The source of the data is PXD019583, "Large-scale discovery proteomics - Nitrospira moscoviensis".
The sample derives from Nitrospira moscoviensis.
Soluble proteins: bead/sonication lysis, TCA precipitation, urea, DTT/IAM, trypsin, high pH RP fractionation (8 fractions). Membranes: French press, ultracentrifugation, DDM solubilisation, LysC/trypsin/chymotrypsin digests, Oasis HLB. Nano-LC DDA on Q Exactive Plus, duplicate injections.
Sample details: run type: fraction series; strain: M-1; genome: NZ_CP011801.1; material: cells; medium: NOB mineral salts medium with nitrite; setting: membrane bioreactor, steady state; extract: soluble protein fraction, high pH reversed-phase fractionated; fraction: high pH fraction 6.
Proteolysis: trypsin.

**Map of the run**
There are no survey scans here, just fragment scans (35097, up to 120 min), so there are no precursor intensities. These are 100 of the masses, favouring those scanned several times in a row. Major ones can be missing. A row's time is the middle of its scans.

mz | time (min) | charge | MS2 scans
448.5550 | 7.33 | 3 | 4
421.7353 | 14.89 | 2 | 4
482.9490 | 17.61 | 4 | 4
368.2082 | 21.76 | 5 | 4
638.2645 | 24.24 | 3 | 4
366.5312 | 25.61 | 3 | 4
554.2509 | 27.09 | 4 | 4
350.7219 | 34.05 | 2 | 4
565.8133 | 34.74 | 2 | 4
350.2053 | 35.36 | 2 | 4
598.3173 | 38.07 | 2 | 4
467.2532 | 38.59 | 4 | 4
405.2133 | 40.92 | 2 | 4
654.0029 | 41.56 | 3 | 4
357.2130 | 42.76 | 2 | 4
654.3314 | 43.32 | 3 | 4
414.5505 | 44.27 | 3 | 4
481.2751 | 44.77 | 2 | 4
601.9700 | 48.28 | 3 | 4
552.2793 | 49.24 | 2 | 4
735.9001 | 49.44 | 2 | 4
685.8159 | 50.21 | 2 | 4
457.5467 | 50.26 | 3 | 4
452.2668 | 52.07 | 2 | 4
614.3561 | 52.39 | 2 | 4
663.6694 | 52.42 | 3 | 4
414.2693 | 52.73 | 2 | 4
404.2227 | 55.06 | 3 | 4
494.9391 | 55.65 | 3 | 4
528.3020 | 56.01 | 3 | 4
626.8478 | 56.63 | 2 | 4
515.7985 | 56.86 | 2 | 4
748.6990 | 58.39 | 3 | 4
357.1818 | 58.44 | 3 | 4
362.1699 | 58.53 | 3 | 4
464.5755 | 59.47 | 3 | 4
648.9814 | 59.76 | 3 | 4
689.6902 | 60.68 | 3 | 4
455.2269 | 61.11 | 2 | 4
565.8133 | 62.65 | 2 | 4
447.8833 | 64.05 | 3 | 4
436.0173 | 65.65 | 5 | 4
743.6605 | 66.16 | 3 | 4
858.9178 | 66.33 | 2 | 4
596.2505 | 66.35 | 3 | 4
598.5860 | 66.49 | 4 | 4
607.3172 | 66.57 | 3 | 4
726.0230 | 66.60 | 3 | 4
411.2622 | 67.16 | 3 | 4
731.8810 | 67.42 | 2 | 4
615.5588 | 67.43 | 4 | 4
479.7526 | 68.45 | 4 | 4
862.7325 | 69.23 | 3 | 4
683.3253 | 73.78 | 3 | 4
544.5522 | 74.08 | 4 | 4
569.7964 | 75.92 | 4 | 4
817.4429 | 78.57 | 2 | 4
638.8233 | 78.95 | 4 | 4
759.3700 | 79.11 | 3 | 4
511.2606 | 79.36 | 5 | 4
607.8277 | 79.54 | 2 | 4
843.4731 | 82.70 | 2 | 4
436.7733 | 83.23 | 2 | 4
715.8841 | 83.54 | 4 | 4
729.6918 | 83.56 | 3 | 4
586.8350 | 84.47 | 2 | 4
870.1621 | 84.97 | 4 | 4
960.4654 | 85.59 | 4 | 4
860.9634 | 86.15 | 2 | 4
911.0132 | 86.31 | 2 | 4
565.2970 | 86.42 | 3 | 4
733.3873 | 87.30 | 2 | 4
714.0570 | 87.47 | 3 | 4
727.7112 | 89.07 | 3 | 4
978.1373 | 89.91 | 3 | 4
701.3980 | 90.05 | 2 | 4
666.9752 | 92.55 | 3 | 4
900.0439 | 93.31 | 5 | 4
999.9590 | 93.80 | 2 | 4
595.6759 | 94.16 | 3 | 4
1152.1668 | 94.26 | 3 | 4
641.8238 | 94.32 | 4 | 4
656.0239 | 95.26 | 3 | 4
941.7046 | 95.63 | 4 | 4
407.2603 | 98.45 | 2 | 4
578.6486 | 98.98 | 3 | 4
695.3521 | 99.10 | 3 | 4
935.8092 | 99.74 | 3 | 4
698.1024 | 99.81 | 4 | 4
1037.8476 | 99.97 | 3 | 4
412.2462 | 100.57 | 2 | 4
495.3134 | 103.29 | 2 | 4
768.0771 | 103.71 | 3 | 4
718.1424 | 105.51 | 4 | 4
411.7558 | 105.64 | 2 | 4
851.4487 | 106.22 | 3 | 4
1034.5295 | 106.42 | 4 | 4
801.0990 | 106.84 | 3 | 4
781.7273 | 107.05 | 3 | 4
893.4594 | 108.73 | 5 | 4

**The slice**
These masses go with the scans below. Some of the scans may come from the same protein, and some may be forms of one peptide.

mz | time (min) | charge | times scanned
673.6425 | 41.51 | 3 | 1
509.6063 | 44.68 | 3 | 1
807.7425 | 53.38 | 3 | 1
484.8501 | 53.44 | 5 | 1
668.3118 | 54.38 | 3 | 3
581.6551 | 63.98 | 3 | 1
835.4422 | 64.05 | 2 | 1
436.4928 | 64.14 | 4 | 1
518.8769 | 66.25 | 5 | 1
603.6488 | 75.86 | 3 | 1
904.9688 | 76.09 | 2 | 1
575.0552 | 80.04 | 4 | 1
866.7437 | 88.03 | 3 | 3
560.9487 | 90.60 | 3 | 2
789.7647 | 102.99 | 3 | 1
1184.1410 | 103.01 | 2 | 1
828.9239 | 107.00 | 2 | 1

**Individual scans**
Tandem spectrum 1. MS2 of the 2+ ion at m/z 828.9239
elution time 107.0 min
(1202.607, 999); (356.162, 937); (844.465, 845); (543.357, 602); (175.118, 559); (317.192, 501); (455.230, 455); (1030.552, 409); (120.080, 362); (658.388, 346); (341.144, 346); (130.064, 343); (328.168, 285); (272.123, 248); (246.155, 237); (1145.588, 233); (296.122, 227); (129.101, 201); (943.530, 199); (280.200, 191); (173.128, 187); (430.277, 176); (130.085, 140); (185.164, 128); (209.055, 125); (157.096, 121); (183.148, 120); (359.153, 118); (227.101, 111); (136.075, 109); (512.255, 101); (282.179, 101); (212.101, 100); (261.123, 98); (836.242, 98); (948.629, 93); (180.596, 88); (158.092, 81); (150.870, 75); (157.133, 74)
Annotation: int(VG-CO) at 129.10, int(VG) at 157.10, y1-NH3 at 158.09, y1 at 175.12, y2 at 246.16, int(VGD) at 272.12, y3 at 317.19, a3 at 328.17, b3 at 356.16, int(VGDS) at 359.15, y4 at 430.28, b4 at 455.23, b5 at 512.26, y5 at 543.36, y6 at 658.39, y7 at 844.47, y8 at 943.53, y9 at 1030.55, y10 at 1145.59, y11 at 1202.61
Best candidate: C[Pyro-carbamidomethyl]VIVGDSVWDLLAAR, moderate
Protein: Putative Phosphoglycolate phosphatase (NITMOv2_2001, A0A0K2GBU9), if the peptide is right

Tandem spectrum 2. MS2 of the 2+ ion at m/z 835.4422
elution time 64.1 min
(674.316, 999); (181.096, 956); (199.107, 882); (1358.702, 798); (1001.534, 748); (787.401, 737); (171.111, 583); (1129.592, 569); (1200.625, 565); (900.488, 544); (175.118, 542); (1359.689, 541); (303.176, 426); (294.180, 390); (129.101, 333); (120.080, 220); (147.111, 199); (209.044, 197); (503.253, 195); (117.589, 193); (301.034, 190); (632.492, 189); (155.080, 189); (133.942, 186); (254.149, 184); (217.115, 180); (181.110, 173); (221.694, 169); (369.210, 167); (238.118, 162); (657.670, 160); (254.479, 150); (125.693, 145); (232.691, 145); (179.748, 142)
Annotation: a2 at 171.11, y1 at 175.12, b2-H2O at 181.10, b2 at 199.11, b3-H2O at 294.18, y3 at 303.18, b4 at 369.21, y5 at 503.25, y7 at 674.32, y8 at 787.40, y9 at 900.49, y10 at 1001.53, y11 at 1129.59, y12 at 1200.63, y14 at 1358.70
Best candidate: PTIGTAQTLLGNAEAGR, very high
Protein: Putative Cytochrome c (NITMOv2_3943, A0A0K2GH87)

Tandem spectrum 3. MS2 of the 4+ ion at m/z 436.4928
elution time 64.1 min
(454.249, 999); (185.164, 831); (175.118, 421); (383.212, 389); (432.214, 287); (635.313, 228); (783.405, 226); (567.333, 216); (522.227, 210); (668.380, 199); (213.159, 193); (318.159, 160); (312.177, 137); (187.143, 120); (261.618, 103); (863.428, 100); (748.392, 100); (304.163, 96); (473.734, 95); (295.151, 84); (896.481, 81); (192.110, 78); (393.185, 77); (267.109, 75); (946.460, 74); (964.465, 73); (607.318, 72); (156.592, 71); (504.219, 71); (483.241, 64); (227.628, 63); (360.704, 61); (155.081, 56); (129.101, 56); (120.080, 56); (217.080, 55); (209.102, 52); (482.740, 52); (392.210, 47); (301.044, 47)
Annotation: int(PG) at 155.08, y2²⁺ at 156.59, y1 at 175.12, a2 at 185.16, y3²⁺ at 192.11, int(AH) at 209.10, b2 at 213.16, int(DT) at 217.08, y4²⁺ at 227.63, int(HE) at 267.11, y2-NH3 at 295.15, y2 at 312.18, y3 at 383.21, y7²⁺ at 392.21, int(PGTH) at 393.19, y4 at 454.25, int(PGTHE) at 522.23, y5 at 567.33, int(PGTHEL) at 635.31, y6 at 668.38, y7 at 783.41, y8 at 896.48
Best candidate: VLPGTHELLDTLAAHR, very high
Protein: Putative Phosphoglycolate phosphatase (NITMOv2_2001, A0A0K2GBU9)

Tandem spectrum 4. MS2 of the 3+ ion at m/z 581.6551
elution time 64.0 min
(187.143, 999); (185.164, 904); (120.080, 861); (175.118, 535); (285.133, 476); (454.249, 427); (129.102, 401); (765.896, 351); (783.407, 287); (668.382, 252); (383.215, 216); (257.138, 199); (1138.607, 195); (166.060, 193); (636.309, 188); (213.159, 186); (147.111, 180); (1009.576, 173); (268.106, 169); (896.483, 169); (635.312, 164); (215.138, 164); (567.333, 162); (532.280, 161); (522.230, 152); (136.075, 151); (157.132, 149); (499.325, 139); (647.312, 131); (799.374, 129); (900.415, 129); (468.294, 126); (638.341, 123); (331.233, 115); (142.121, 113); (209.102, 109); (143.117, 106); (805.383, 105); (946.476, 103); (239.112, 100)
Same neutral mass as scan 3, at another charge and at about the same time. Recurring here: that scan's b2, y1, y3, y4, y5, y6, y7 and y8.
Annotation: y1 at 175.12, a2 at 185.16, b2 at 213.16, y3 at 383.22, y4 at 454.25, int(PGTHE) at 522.23, y5 at 567.33, int(PGTHEL) at 635.31, y11²⁺ at 638.34, y6 at 668.38, y14²⁺ at 765.90, y7 at 783.41, y8 at 896.48, y9 at 1009.58, y10 at 1138.61
Best candidate: VLPGTHELLDTLAAHR, very high
Protein: Putative Phosphoglycolate phosphatase (NITMOv2_2001, A0A0K2GBU9)

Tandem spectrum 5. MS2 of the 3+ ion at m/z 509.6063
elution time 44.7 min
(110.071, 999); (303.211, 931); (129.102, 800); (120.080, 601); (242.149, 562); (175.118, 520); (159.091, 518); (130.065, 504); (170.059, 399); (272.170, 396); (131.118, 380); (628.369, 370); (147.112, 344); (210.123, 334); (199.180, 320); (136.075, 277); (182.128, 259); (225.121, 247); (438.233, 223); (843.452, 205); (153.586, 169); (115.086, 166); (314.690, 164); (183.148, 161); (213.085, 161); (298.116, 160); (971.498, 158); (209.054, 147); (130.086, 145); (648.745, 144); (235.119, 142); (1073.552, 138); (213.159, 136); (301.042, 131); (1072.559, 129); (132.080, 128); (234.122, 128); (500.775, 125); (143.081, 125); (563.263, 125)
Annotation: immonium W at 159.09, y1 at 175.12, b2-NH3 at 225.12, b2 at 242.15, y2 at 303.21, y5²⁺ at 314.69, y5 at 628.37, y7 at 843.45
Best candidate: LQWQQTNPLDKR, high
Protein: Putative Regulatory protein Crp (NITMOv2_0106, A0A0K2GKB0)

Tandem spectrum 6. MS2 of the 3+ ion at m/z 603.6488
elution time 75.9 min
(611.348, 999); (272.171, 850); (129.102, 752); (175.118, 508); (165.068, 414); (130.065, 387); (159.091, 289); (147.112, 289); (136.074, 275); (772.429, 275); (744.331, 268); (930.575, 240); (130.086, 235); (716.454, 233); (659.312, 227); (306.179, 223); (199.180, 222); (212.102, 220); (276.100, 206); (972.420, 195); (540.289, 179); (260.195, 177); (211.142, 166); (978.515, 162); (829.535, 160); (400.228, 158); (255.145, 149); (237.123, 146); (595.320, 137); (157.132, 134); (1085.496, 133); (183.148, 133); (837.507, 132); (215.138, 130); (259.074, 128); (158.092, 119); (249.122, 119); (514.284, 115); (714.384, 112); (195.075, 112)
Annotation: y1-NH3 at 158.09, immonium W at 159.09, y1 at 175.12, y2-NH3 at 255.15, y2 at 272.17, y5²⁺ at 306.18, y5 at 611.35, b7 at 744.33, y7 at 837.51, b9 at 972.42, b10 at 1085.50
Best candidate: KAGGDWEPMLLPIEPR, high
Protein: Uncharacterized protein (NITMOv2_0580, A0A0K2G7S0)

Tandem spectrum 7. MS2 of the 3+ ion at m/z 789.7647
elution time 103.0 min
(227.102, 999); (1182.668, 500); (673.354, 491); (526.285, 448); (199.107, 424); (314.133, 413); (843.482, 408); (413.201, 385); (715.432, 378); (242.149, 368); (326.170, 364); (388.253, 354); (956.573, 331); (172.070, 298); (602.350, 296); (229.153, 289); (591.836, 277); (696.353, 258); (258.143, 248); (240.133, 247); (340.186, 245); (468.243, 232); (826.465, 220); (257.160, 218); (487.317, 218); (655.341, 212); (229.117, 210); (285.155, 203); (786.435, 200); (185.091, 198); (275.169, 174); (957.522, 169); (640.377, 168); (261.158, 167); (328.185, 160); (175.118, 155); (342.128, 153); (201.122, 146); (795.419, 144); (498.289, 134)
Annotation: int(GN) at 172.07, b2 at 185.09, int(PE-CO) at 199.11, int(EV-CO) at 201.12, int(PE) at 227.10, int(EV) at 229.12, int(LQ) at 242.15, y2-H2O at 257.16, y2-NH3 at 258.14, int(LF) at 261.16, y2 at 275.17, int(LGN) at 285.16, b3 at 314.13, int(PEV) at 326.17, int(LDV) at 328.19, int(PEL) at 340.19, int(DPE) at 342.13, y3 at 388.25, b4 at 413.20, int(PELQ) at 468.24, y4 at 487.32, a5 at 498.29, b5 at 526.29, y10²⁺ at 591.84, y5 at 602.35, b6-H2O at 655.34, b6 at 673.35, int(PELQLD) at 696.35, y6 at 715.43, b7 at 786.44, y7-NH3 at 826.47, y7 at 843.48, y8 at 956.57, y10 at 1182.67
Best candidate: SPEVLFLGNIDPELQLDVLQK, very high
Protein: Putative Carbohydrate/purine kinase, PfkB family (NITMOv2_3689, A0A0K2GGL4)

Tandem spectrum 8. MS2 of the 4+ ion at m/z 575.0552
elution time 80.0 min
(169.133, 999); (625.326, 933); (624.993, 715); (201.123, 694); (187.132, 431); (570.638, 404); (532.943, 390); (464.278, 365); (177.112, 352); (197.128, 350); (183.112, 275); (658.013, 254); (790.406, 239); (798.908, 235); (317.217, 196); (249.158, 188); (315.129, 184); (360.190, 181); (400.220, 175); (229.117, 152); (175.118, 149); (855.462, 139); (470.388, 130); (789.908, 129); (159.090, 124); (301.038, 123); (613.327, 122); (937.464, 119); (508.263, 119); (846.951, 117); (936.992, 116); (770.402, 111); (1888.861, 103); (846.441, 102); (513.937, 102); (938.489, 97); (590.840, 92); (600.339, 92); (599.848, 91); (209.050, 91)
Annotation: immonium W at 159.09, int(VP-CO) at 169.13, y1 at 175.12, int(VP) at 197.13, a2 at 201.12, b2 at 229.12, int(PVY) at 360.19, y7²⁺ at 464.28, y12³⁺ at 513.94, y13³⁺ at 532.94, y14³⁺ at 570.64, y9-H2O²⁺ at 590.84, y9²⁺ at 599.85, y15³⁺ at 624.99, y15³⁺ 13C at 625.33, y16³⁺ at 658.01, y12²⁺ at 770.40, b14-H2O²⁺ at 789.91, b14-NH3²⁺ at 790.41, b14²⁺ at 798.91, y14-H2O²⁺ at 846.44, y14-NH3²⁺ at 846.95, b8 at 855.46, y15²⁺ at 936.99
Best candidate: EVPVYLGPEDRDLLSWRPR, very high
Protein: Putative Hydrolase with N-terminal DNA-binding domain (NITMOv2_4601, A0A0K2GJ50)

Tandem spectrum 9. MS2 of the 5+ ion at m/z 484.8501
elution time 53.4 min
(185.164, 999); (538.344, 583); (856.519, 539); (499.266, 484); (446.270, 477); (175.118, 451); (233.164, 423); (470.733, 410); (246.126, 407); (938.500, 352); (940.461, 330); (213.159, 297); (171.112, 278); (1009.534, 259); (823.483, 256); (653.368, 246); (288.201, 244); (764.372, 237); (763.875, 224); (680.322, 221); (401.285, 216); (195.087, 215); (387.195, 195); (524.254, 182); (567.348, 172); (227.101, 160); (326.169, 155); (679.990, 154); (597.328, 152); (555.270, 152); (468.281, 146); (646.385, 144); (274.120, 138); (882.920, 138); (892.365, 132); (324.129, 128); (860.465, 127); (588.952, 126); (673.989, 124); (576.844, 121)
Annotation: int(VA) at 171.11, y1 at 175.12, a2 at 185.16, int(HG) at 195.09, b2 at 213.16, int(C[Carbamidomethyl]L-CO) at 246.13, int(C[Carbamidomethyl]L) at 274.12, y2 at 288.20, int(HAD) at 324.13, y3 at 401.29, y4 at 538.34, y15³⁺ at 555.27, y16³⁺ at 588.95, y5 at 653.37, b19³⁺ at 673.99, y18³⁺ at 679.99, y18³⁺ 13C at 680.32, y14²⁺ at 763.88, y14²⁺ 13C at 764.37, y16²⁺ at 882.92, y8 at 938.50, y9 at 1009.53
Best candidate: LVAVC[Carbamidomethyl]LTHGHADHADGLDHLLR, very high
Protein: Putative Hydrolase with N-terminal DNA-binding domain (NITMOv2_4601, A0A0K2GJ50)
Probably mixed in: KLPEVAGAQGKPLSISALR (4+), giving y4 at 446.27, b4 at 468.28, b5 at 567.35, y6 at 646.39, y8 at 856.52

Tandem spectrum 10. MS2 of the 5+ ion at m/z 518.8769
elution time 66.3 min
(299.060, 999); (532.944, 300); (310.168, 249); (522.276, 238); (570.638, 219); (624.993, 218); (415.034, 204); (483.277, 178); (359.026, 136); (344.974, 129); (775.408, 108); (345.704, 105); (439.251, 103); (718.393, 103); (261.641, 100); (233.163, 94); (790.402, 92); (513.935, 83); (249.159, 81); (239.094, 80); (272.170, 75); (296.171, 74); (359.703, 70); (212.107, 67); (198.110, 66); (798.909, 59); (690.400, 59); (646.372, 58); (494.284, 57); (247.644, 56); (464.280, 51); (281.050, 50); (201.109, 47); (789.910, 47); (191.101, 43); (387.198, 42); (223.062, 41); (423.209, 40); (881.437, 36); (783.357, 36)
Against scan 8, the neutral mass is about 293.16 Da heavier. Recurring here: that scan's y7²⁺, y12³⁺, y13³⁺, y14³⁺ and y15³⁺. Shifted by that mass: scan 8's b2 to 522.28 (b4 here).
Annotation: b3²⁺ at 212.11, b4²⁺ at 261.64, y2 at 272.17, b5²⁺ at 310.17, b6²⁺ at 359.70, int(LSW) at 387.20, b3 at 423.21, y7²⁺ at 464.28, a4 at 494.28, y12³⁺ at 513.94, b4 at 522.28, y13³⁺ at 532.94, y14³⁺ at 570.64, y15³⁺ at 624.99, a6 at 690.40, b6 at 718.39, y13-H2O²⁺ at 789.91, y13-NH3²⁺ at 790.40, y13²⁺ at 798.91
Best candidate: HREVPVYLGPEDRDLLSWRPR, high
Protein: Putative Hydrolase with N-terminal DNA-binding domain (NITMOv2_4601, A0A0K2GJ50)

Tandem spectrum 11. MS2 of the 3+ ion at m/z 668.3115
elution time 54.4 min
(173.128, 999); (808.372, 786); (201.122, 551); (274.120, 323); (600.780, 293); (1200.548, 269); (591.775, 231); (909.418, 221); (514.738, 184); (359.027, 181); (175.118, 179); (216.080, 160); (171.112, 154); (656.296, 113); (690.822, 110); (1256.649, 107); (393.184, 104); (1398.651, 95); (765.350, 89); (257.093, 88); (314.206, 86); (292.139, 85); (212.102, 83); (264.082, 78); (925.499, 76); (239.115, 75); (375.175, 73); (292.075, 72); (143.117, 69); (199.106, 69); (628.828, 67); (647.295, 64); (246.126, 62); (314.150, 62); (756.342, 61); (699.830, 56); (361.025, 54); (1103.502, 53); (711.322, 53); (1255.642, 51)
Annotation: int(PT-CO) at 171.11, a2 at 173.13, y1 at 175.12, int(PT) at 199.11, b2 at 201.12, int(PGG) at 212.10, int(HT) at 239.12, int(LC[Carbamidomethyl]-CO) at 246.13, int(C[Carbamidomethyl]M-CO) at 264.08, int(LC[Carbamidomethyl]) at 274.12, int(C[Carbamidomethyl]M) at 292.08, int(PGH) at 292.14, b3 at 314.21, int(TPGH) at 393.18, y9-H2O²⁺ at 514.74, y11-H2O²⁺ at 591.78, y11²⁺ at 600.78, y13-H2O²⁺ at 690.82, y13²⁺ at 699.83, y6 at 711.32, y14-H2O²⁺ at 756.34, y14²⁺ at 765.35, y7 at 808.37, y8 at 909.42, y10 at 1103.50, y11 at 1200.55, y13 at 1398.65
Best candidate: TVLC[Carbamidomethyl]MPTPGHTPGGVC[Carbamidomethyl]YR, very high
Protein: Putative Hydrolase with N-terminal DNA-binding domain (NITMOv2_4601, A0A0K2GJ50)

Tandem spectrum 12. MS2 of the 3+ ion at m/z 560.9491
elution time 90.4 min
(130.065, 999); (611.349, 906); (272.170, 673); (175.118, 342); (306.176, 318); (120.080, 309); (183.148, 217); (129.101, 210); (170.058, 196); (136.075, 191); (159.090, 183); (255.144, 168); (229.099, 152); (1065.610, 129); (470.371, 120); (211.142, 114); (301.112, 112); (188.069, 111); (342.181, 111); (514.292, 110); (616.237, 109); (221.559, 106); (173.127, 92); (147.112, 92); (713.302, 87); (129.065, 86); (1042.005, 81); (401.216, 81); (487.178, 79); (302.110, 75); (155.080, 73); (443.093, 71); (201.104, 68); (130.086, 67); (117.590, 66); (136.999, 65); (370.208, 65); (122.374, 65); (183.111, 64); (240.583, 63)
Against scan 6, the neutral mass is about 128.10 Da lighter. Recurring here: scan 6's y1, y2, y5 and y5²⁺. Moved by the same mass: that scan's b7 to 616.24 (b6 here).
Annotation: b2 at 129.07, immonium W at 159.09, y1 at 175.12, int(LP-CO) at 183.15, int(PM-CO) at 201.10, int(LP) at 211.14, int(PM) at 229.10, y2-NH3 at 255.14, y2 at 272.17, b4 at 301.11, int(DW) at 302.11, y5²⁺ at 306.18, int(PML) at 342.18, y3 at 401.22, y4 at 514.29, y5 at 611.35, b6 at 616.24, y9 at 1065.61
Best candidate: AGGDWEPMLLPIEPR, very high
Protein: Uncharacterized protein (NITMOv2_0580, A0A0K2G7S0)

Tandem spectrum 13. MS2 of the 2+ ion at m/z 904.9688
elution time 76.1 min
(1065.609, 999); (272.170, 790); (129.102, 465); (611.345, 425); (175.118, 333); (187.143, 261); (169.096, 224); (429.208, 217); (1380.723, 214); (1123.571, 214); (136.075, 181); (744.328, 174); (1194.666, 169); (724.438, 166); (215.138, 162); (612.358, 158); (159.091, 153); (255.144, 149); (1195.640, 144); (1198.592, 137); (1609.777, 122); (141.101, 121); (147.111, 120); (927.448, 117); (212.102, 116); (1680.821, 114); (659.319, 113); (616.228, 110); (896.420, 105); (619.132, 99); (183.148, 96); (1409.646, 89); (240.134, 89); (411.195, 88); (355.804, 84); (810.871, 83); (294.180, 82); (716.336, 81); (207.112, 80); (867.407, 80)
The same neutral mass as scan 6, at another charge and at about the same time. Recurring here: scan 6's b7, y1, y2 and y5.
Annotation: immonium W at 159.09, y1 at 175.12, b3-NH3 at 240.13, y2-NH3 at 255.14, y2 at 272.17, b5-H2O at 411.20, b5 at 429.21, y5 at 611.35, a7 at 716.34, y6 at 724.44, b7 at 744.33, y9 at 1065.61, y10 at 1194.67, b11 at 1198.59, y11 at 1380.72, y14 at 1609.78, y15 at 1680.82
Best candidate: KAGGDWEPMLLPIEPR, very high
Protein: Uncharacterized protein (NITMOv2_0580, A0A0K2G7S0)

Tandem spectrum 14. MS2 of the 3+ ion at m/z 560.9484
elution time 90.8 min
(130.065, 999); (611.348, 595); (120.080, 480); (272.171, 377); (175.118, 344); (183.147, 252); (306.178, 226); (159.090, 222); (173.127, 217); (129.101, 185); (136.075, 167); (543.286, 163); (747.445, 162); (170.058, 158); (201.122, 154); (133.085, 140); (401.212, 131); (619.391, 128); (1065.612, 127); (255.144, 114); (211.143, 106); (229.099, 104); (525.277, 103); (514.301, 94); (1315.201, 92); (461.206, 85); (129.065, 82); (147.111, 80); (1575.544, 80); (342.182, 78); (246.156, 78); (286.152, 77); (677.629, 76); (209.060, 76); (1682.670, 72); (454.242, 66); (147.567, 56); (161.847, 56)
Same precursor as scan 12 and at about the same time. Recurring here: that scan's b2, y1, y2, y3, y4, y5, y5²⁺ and y9.
Annotation: b2 at 129.07, immonium W at 159.09, y1 at 175.12, y2-NH3 at 255.14, y2 at 272.17, y5²⁺ at 306.18, int(PML) at 342.18, y3 at 401.21, y4 at 514.30, y5 at 611.35, y9 at 1065.61
Best candidate: AGGDWEPMLLPIEPR, very high
Protein: Uncharacterized protein (NITMOv2_0580, A0A0K2G7S0)

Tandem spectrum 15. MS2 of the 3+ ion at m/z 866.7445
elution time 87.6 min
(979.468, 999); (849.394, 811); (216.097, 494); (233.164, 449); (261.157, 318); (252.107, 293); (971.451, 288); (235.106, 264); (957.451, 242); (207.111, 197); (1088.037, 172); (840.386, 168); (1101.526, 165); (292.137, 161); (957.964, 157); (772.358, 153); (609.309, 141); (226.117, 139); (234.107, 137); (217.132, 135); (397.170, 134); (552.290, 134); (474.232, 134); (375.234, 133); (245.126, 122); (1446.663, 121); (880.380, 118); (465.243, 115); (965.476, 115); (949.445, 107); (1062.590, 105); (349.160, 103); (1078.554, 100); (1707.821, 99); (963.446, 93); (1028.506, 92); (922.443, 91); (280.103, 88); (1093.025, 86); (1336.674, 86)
Annotation: int(YA-CO) at 207.11, y3-H2O at 216.10, int(FP-CO) at 217.13, int(GPA) at 226.12, a2 at 233.16, y3 at 234.11, int(YA) at 235.11, int(FP) at 245.13, int(HN) at 252.11, b2 at 261.16, int(PGH) at 292.14, int(HNP) at 349.16, y4 at 397.17, b5 at 552.29, b6 at 609.31, b17²⁺ at 922.44, b18²⁺ at 979.47, b11 at 1078.55, b20-NH3²⁺ at 1093.03, b20²⁺ at 1101.53
Best candidate: LFPGHGPATTVEEELQHNPFYAGS, high
Protein: Putative Hydrolase with N-terminal DNA-binding domain (NITMOv2_4601, A0A0K2GJ50)

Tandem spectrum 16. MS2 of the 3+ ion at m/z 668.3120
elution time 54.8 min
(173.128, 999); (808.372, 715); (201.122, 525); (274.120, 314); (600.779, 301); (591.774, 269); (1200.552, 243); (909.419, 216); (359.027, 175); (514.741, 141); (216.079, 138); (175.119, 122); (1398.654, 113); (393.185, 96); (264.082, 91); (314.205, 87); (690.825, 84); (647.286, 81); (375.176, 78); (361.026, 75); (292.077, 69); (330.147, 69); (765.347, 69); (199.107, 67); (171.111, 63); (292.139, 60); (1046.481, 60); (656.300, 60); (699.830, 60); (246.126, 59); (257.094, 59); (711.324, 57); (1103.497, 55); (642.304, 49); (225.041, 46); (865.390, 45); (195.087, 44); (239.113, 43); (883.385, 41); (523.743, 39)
The same precursor as scan 11 and at about the same time. Recurring here: scan 11's y7, y8, y10, y11, y11²⁺, y13, y13²⁺ and y14²⁺.
Annotation: int(PT-CO) at 171.11, a2 at 173.13, y1 at 175.12, int(GH) at 195.09, int(PT) at 199.11, b2 at 201.12, int(HT) at 239.11, int(LC[Carbamidomethyl]-CO) at 246.13, int(C[Carbamidomethyl]M-CO) at 264.08, int(LC[Carbamidomethyl]) at 274.12, int(C[Carbamidomethyl]M) at 292.08, int(PGH) at 292.14, b3 at 314.21, int(MPT) at 330.15, int(TPGH) at 393.19, y9-H2O²⁺ at 514.74, y9²⁺ at 523.74, y11-H2O²⁺ at 591.77, y11²⁺ at 600.78, y12-H2O²⁺ at 642.30, y13-H2O²⁺ at 690.83, y13²⁺ at 699.83, y6 at 711.32, y14²⁺ at 765.35, y7 at 808.37, y8 at 909.42, y9 at 1046.48, y10 at 1103.50, y11 at 1200.55, y13 at 1398.65
Best candidate: TVLC[Carbamidomethyl]MPTPGHTPGGVC[Carbamidomethyl]YR, very high
Protein: Putative Hydrolase with N-terminal DNA-binding domain (NITMOv2_4601, A0A0K2GJ50)

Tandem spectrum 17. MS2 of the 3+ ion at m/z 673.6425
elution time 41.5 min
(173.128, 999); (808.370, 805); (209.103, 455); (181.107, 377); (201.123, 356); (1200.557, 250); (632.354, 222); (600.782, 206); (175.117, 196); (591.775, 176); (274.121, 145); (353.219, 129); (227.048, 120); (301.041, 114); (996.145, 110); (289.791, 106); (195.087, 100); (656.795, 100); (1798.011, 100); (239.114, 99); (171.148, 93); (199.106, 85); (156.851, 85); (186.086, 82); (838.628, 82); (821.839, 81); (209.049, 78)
Relative to scan 16, the neutral mass is about 15.99 Da heavier. The peaks in common include scan 16's b2, y1, y7, y11 and y11²⁺.
Annotation: a2 at 173.13, y1 at 175.12, int(GH) at 195.09, int(PT) at 199.11, b2 at 201.12, int(HT) at 239.11, int(LC[Carbamidomethyl]) at 274.12, y11-H2O²⁺ at 591.78, y11²⁺ at 600.78, y7 at 808.37, y11 at 1200.56
Best candidate: TVLC[Carbamidomethyl]M[Oxidation]PTPGHTPGGVC[Carbamidomethyl]YR, low
Protein: Putative Hydrolase with N-terminal DNA-binding domain (NITMOv2_4601, A0A0K2GJ50), if the peptide is right

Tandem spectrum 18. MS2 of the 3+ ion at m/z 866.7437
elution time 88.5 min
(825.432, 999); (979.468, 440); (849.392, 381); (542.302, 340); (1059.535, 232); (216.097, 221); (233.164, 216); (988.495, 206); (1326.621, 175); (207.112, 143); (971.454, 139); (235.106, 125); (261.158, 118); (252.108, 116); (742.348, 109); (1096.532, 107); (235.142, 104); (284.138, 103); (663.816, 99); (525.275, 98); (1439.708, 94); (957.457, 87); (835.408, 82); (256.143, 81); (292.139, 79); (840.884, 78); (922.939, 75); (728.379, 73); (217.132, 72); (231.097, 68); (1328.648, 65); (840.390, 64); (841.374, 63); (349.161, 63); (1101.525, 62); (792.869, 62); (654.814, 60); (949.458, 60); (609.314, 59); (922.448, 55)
Same precursor as scan 15. Shared peaks include scan 15's b2, b6, b17²⁺, b18²⁺ and b20²⁺.
Annotation: y3-H2O at 216.10, a2 at 233.16, b2 at 261.16, b6 at 609.31, b17²⁺ at 922.45, b18²⁺ at 979.47, b20²⁺ at 1101.53
Best candidate: LFPGHGPATTVEEELQHNPFYAGS, low
Protein: Putative Hydrolase with N-terminal DNA-binding domain (NITMOv2_4601, A0A0K2GJ50), if the peptide is right

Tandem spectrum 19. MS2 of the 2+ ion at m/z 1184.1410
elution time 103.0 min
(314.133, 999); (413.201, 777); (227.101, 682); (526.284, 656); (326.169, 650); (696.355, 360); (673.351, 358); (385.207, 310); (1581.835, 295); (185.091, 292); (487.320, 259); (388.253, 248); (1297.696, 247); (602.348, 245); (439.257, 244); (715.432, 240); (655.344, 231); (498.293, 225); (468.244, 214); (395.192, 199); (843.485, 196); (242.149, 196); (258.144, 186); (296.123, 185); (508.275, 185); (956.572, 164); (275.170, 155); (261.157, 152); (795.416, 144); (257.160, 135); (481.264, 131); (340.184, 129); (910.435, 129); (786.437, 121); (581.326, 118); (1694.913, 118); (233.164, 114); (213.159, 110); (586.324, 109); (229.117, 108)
The same neutral mass as scan 7, at another charge and at about the same time. Recurring here: that scan's b7, y2, y3, y4, y5, y6, y7 and y8.
Annotation: b2 at 185.09, int(VL) at 213.16, int(PE) at 227.10, int(EV) at 229.12, int(LF-CO) at 233.16, int(LQ) at 242.15, y2-H2O at 257.16, y2-NH3 at 258.14, int(LF) at 261.16, y2 at 275.17, b3-H2O at 296.12, b3 at 314.13, int(PEV) at 326.17, int(PEL) at 340.18, a4 at 385.21, y3 at 388.25, b4-H2O at 395.19, b4 at 413.20, int(PELQ) at 468.24, y4 at 487.32, a5 at 498.29, b5-H2O at 508.28, b5 at 526.28, int(PELQL) at 581.33, int(PEVLF) at 586.32, y5 at 602.35, b6-H2O at 655.34, b6 at 673.35, int(PELQLD) at 696.36, y6 at 715.43, b7 at 786.44, y7 at 843.49, y8 at 956.57, y11 at 1297.70, y14 at 1581.84, y15 at 1694.91
Best candidate: SPEVLFLGNIDPELQLDVLQK, very high
Protein: Putative Carbohydrate/purine kinase, PfkB family (NITMOv2_3689, A0A0K2GGL4)

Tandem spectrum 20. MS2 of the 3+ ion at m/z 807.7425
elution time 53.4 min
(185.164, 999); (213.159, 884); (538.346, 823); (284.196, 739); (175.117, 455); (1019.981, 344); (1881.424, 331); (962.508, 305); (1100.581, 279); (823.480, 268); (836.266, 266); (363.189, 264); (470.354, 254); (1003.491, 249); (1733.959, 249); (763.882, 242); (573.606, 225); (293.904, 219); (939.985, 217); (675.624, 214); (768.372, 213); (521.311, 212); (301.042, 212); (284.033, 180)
Annotation: y1 at 175.12, a2 at 185.16, b2 at 213.16, b3 at 284.20, y4-NH3 at 521.31, y4 at 538.35, y14²⁺ at 763.88, y7 at 823.48
Best candidate: LVAVC[Carbamidomethyl]LTHGHADHADGLDHLLR at M+1, high
Protein: Putative Hydrolase with N-terminal DNA-binding domain (NITMOv2_4601, A0A0K2GJ50)

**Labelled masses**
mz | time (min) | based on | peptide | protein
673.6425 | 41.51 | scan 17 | TVLC[Carbamidomethyl]M[Oxidation]PTPGHTPGGVC[Carbamidomethyl]YR (uncertain) | Putative Hydrolase with N-terminal DNA-binding domain (A0A0K2GJ50), if the peptide is right
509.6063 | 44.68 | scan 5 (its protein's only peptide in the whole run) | LQWQQTNPLDKR | Putative Regulatory protein Crp (A0A0K2GKB0) (rests on one peptide)
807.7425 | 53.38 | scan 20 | LVAVC[Carbamidomethyl]LTHGHADHADGLDHLLR at M+1 | Putative Hydrolase with N-terminal DNA-binding domain (A0A0K2GJ50)
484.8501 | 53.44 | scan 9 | LVAVC[Carbamidomethyl]LTHGHADHADGLDHLLR | Putative Hydrolase with N-terminal DNA-binding domain (A0A0K2GJ50)
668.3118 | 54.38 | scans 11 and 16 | TVLC[Carbamidomethyl]MPTPGHTPGGVC[Carbamidomethyl]YR | Putative Hydrolase with N-terminal DNA-binding domain (A0A0K2GJ50)
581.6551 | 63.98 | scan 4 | VLPGTHELLDTLAAHR | Putative Phosphoglycolate phosphatase (A0A0K2GBU9)
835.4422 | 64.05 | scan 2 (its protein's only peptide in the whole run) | PTIGTAQTLLGNAEAGR | Putative Cytochrome c (A0A0K2GH87) (rests on one peptide)
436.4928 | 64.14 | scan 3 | VLPGTHELLDTLAAHR | Putative Phosphoglycolate phosphatase (A0A0K2GBU9)
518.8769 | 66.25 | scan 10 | HREVPVYLGPEDRDLLSWRPR | Putative Hydrolase with N-terminal DNA-binding domain (A0A0K2GJ50)
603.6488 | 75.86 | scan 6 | KAGGDWEPMLLPIEPR | Uncharacterized protein (A0A0K2G7S0)
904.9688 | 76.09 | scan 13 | KAGGDWEPMLLPIEPR | Uncharacterized protein (A0A0K2G7S0)
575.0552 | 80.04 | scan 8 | EVPVYLGPEDRDLLSWRPR | Putative Hydrolase with N-terminal DNA-binding domain (A0A0K2GJ50)
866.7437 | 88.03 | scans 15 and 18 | LFPGHGPATTVEEELQHNPFYAGS | Putative Hydrolase with N-terminal DNA-binding domain (A0A0K2GJ50)
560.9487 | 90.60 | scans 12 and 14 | AGGDWEPMLLPIEPR | Uncharacterized protein (A0A0K2G7S0)
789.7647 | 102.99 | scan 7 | SPEVLFLGNIDPELQLDVLQK | Putative Carbohydrate/purine kinase, PfkB family (A0A0K2GGL4)
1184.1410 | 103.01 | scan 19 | SPEVLFLGNIDPELQLDVLQK | Putative Carbohydrate/purine kinase, PfkB family (A0A0K2GGL4)
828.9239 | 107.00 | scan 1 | C[Pyro-carbamidomethyl]VIVGDSVWDLLAAR (uncertain) | Putative Phosphoglycolate phosphatase (A0A0K2GBU9), if the peptide is right

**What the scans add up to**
- Scans 6, 12, 13 and 14: 2 peptides of Uncharacterized protein (NITMOv2_0580, A0A0K2G7S0). These scans cover residues 5-20 of its 96 residues.
- Scans 8, 9, 10, 11, 15, 16 and 20: 5 peptides of Putative Hydrolase with N-terminal DNA-binding domain (NITMOv2_4601, A0A0K2GJ50). These scans cover residues 130-172, 191-208 and 257-280 of its 280 residues. Scans 17 and 18 may belong here too.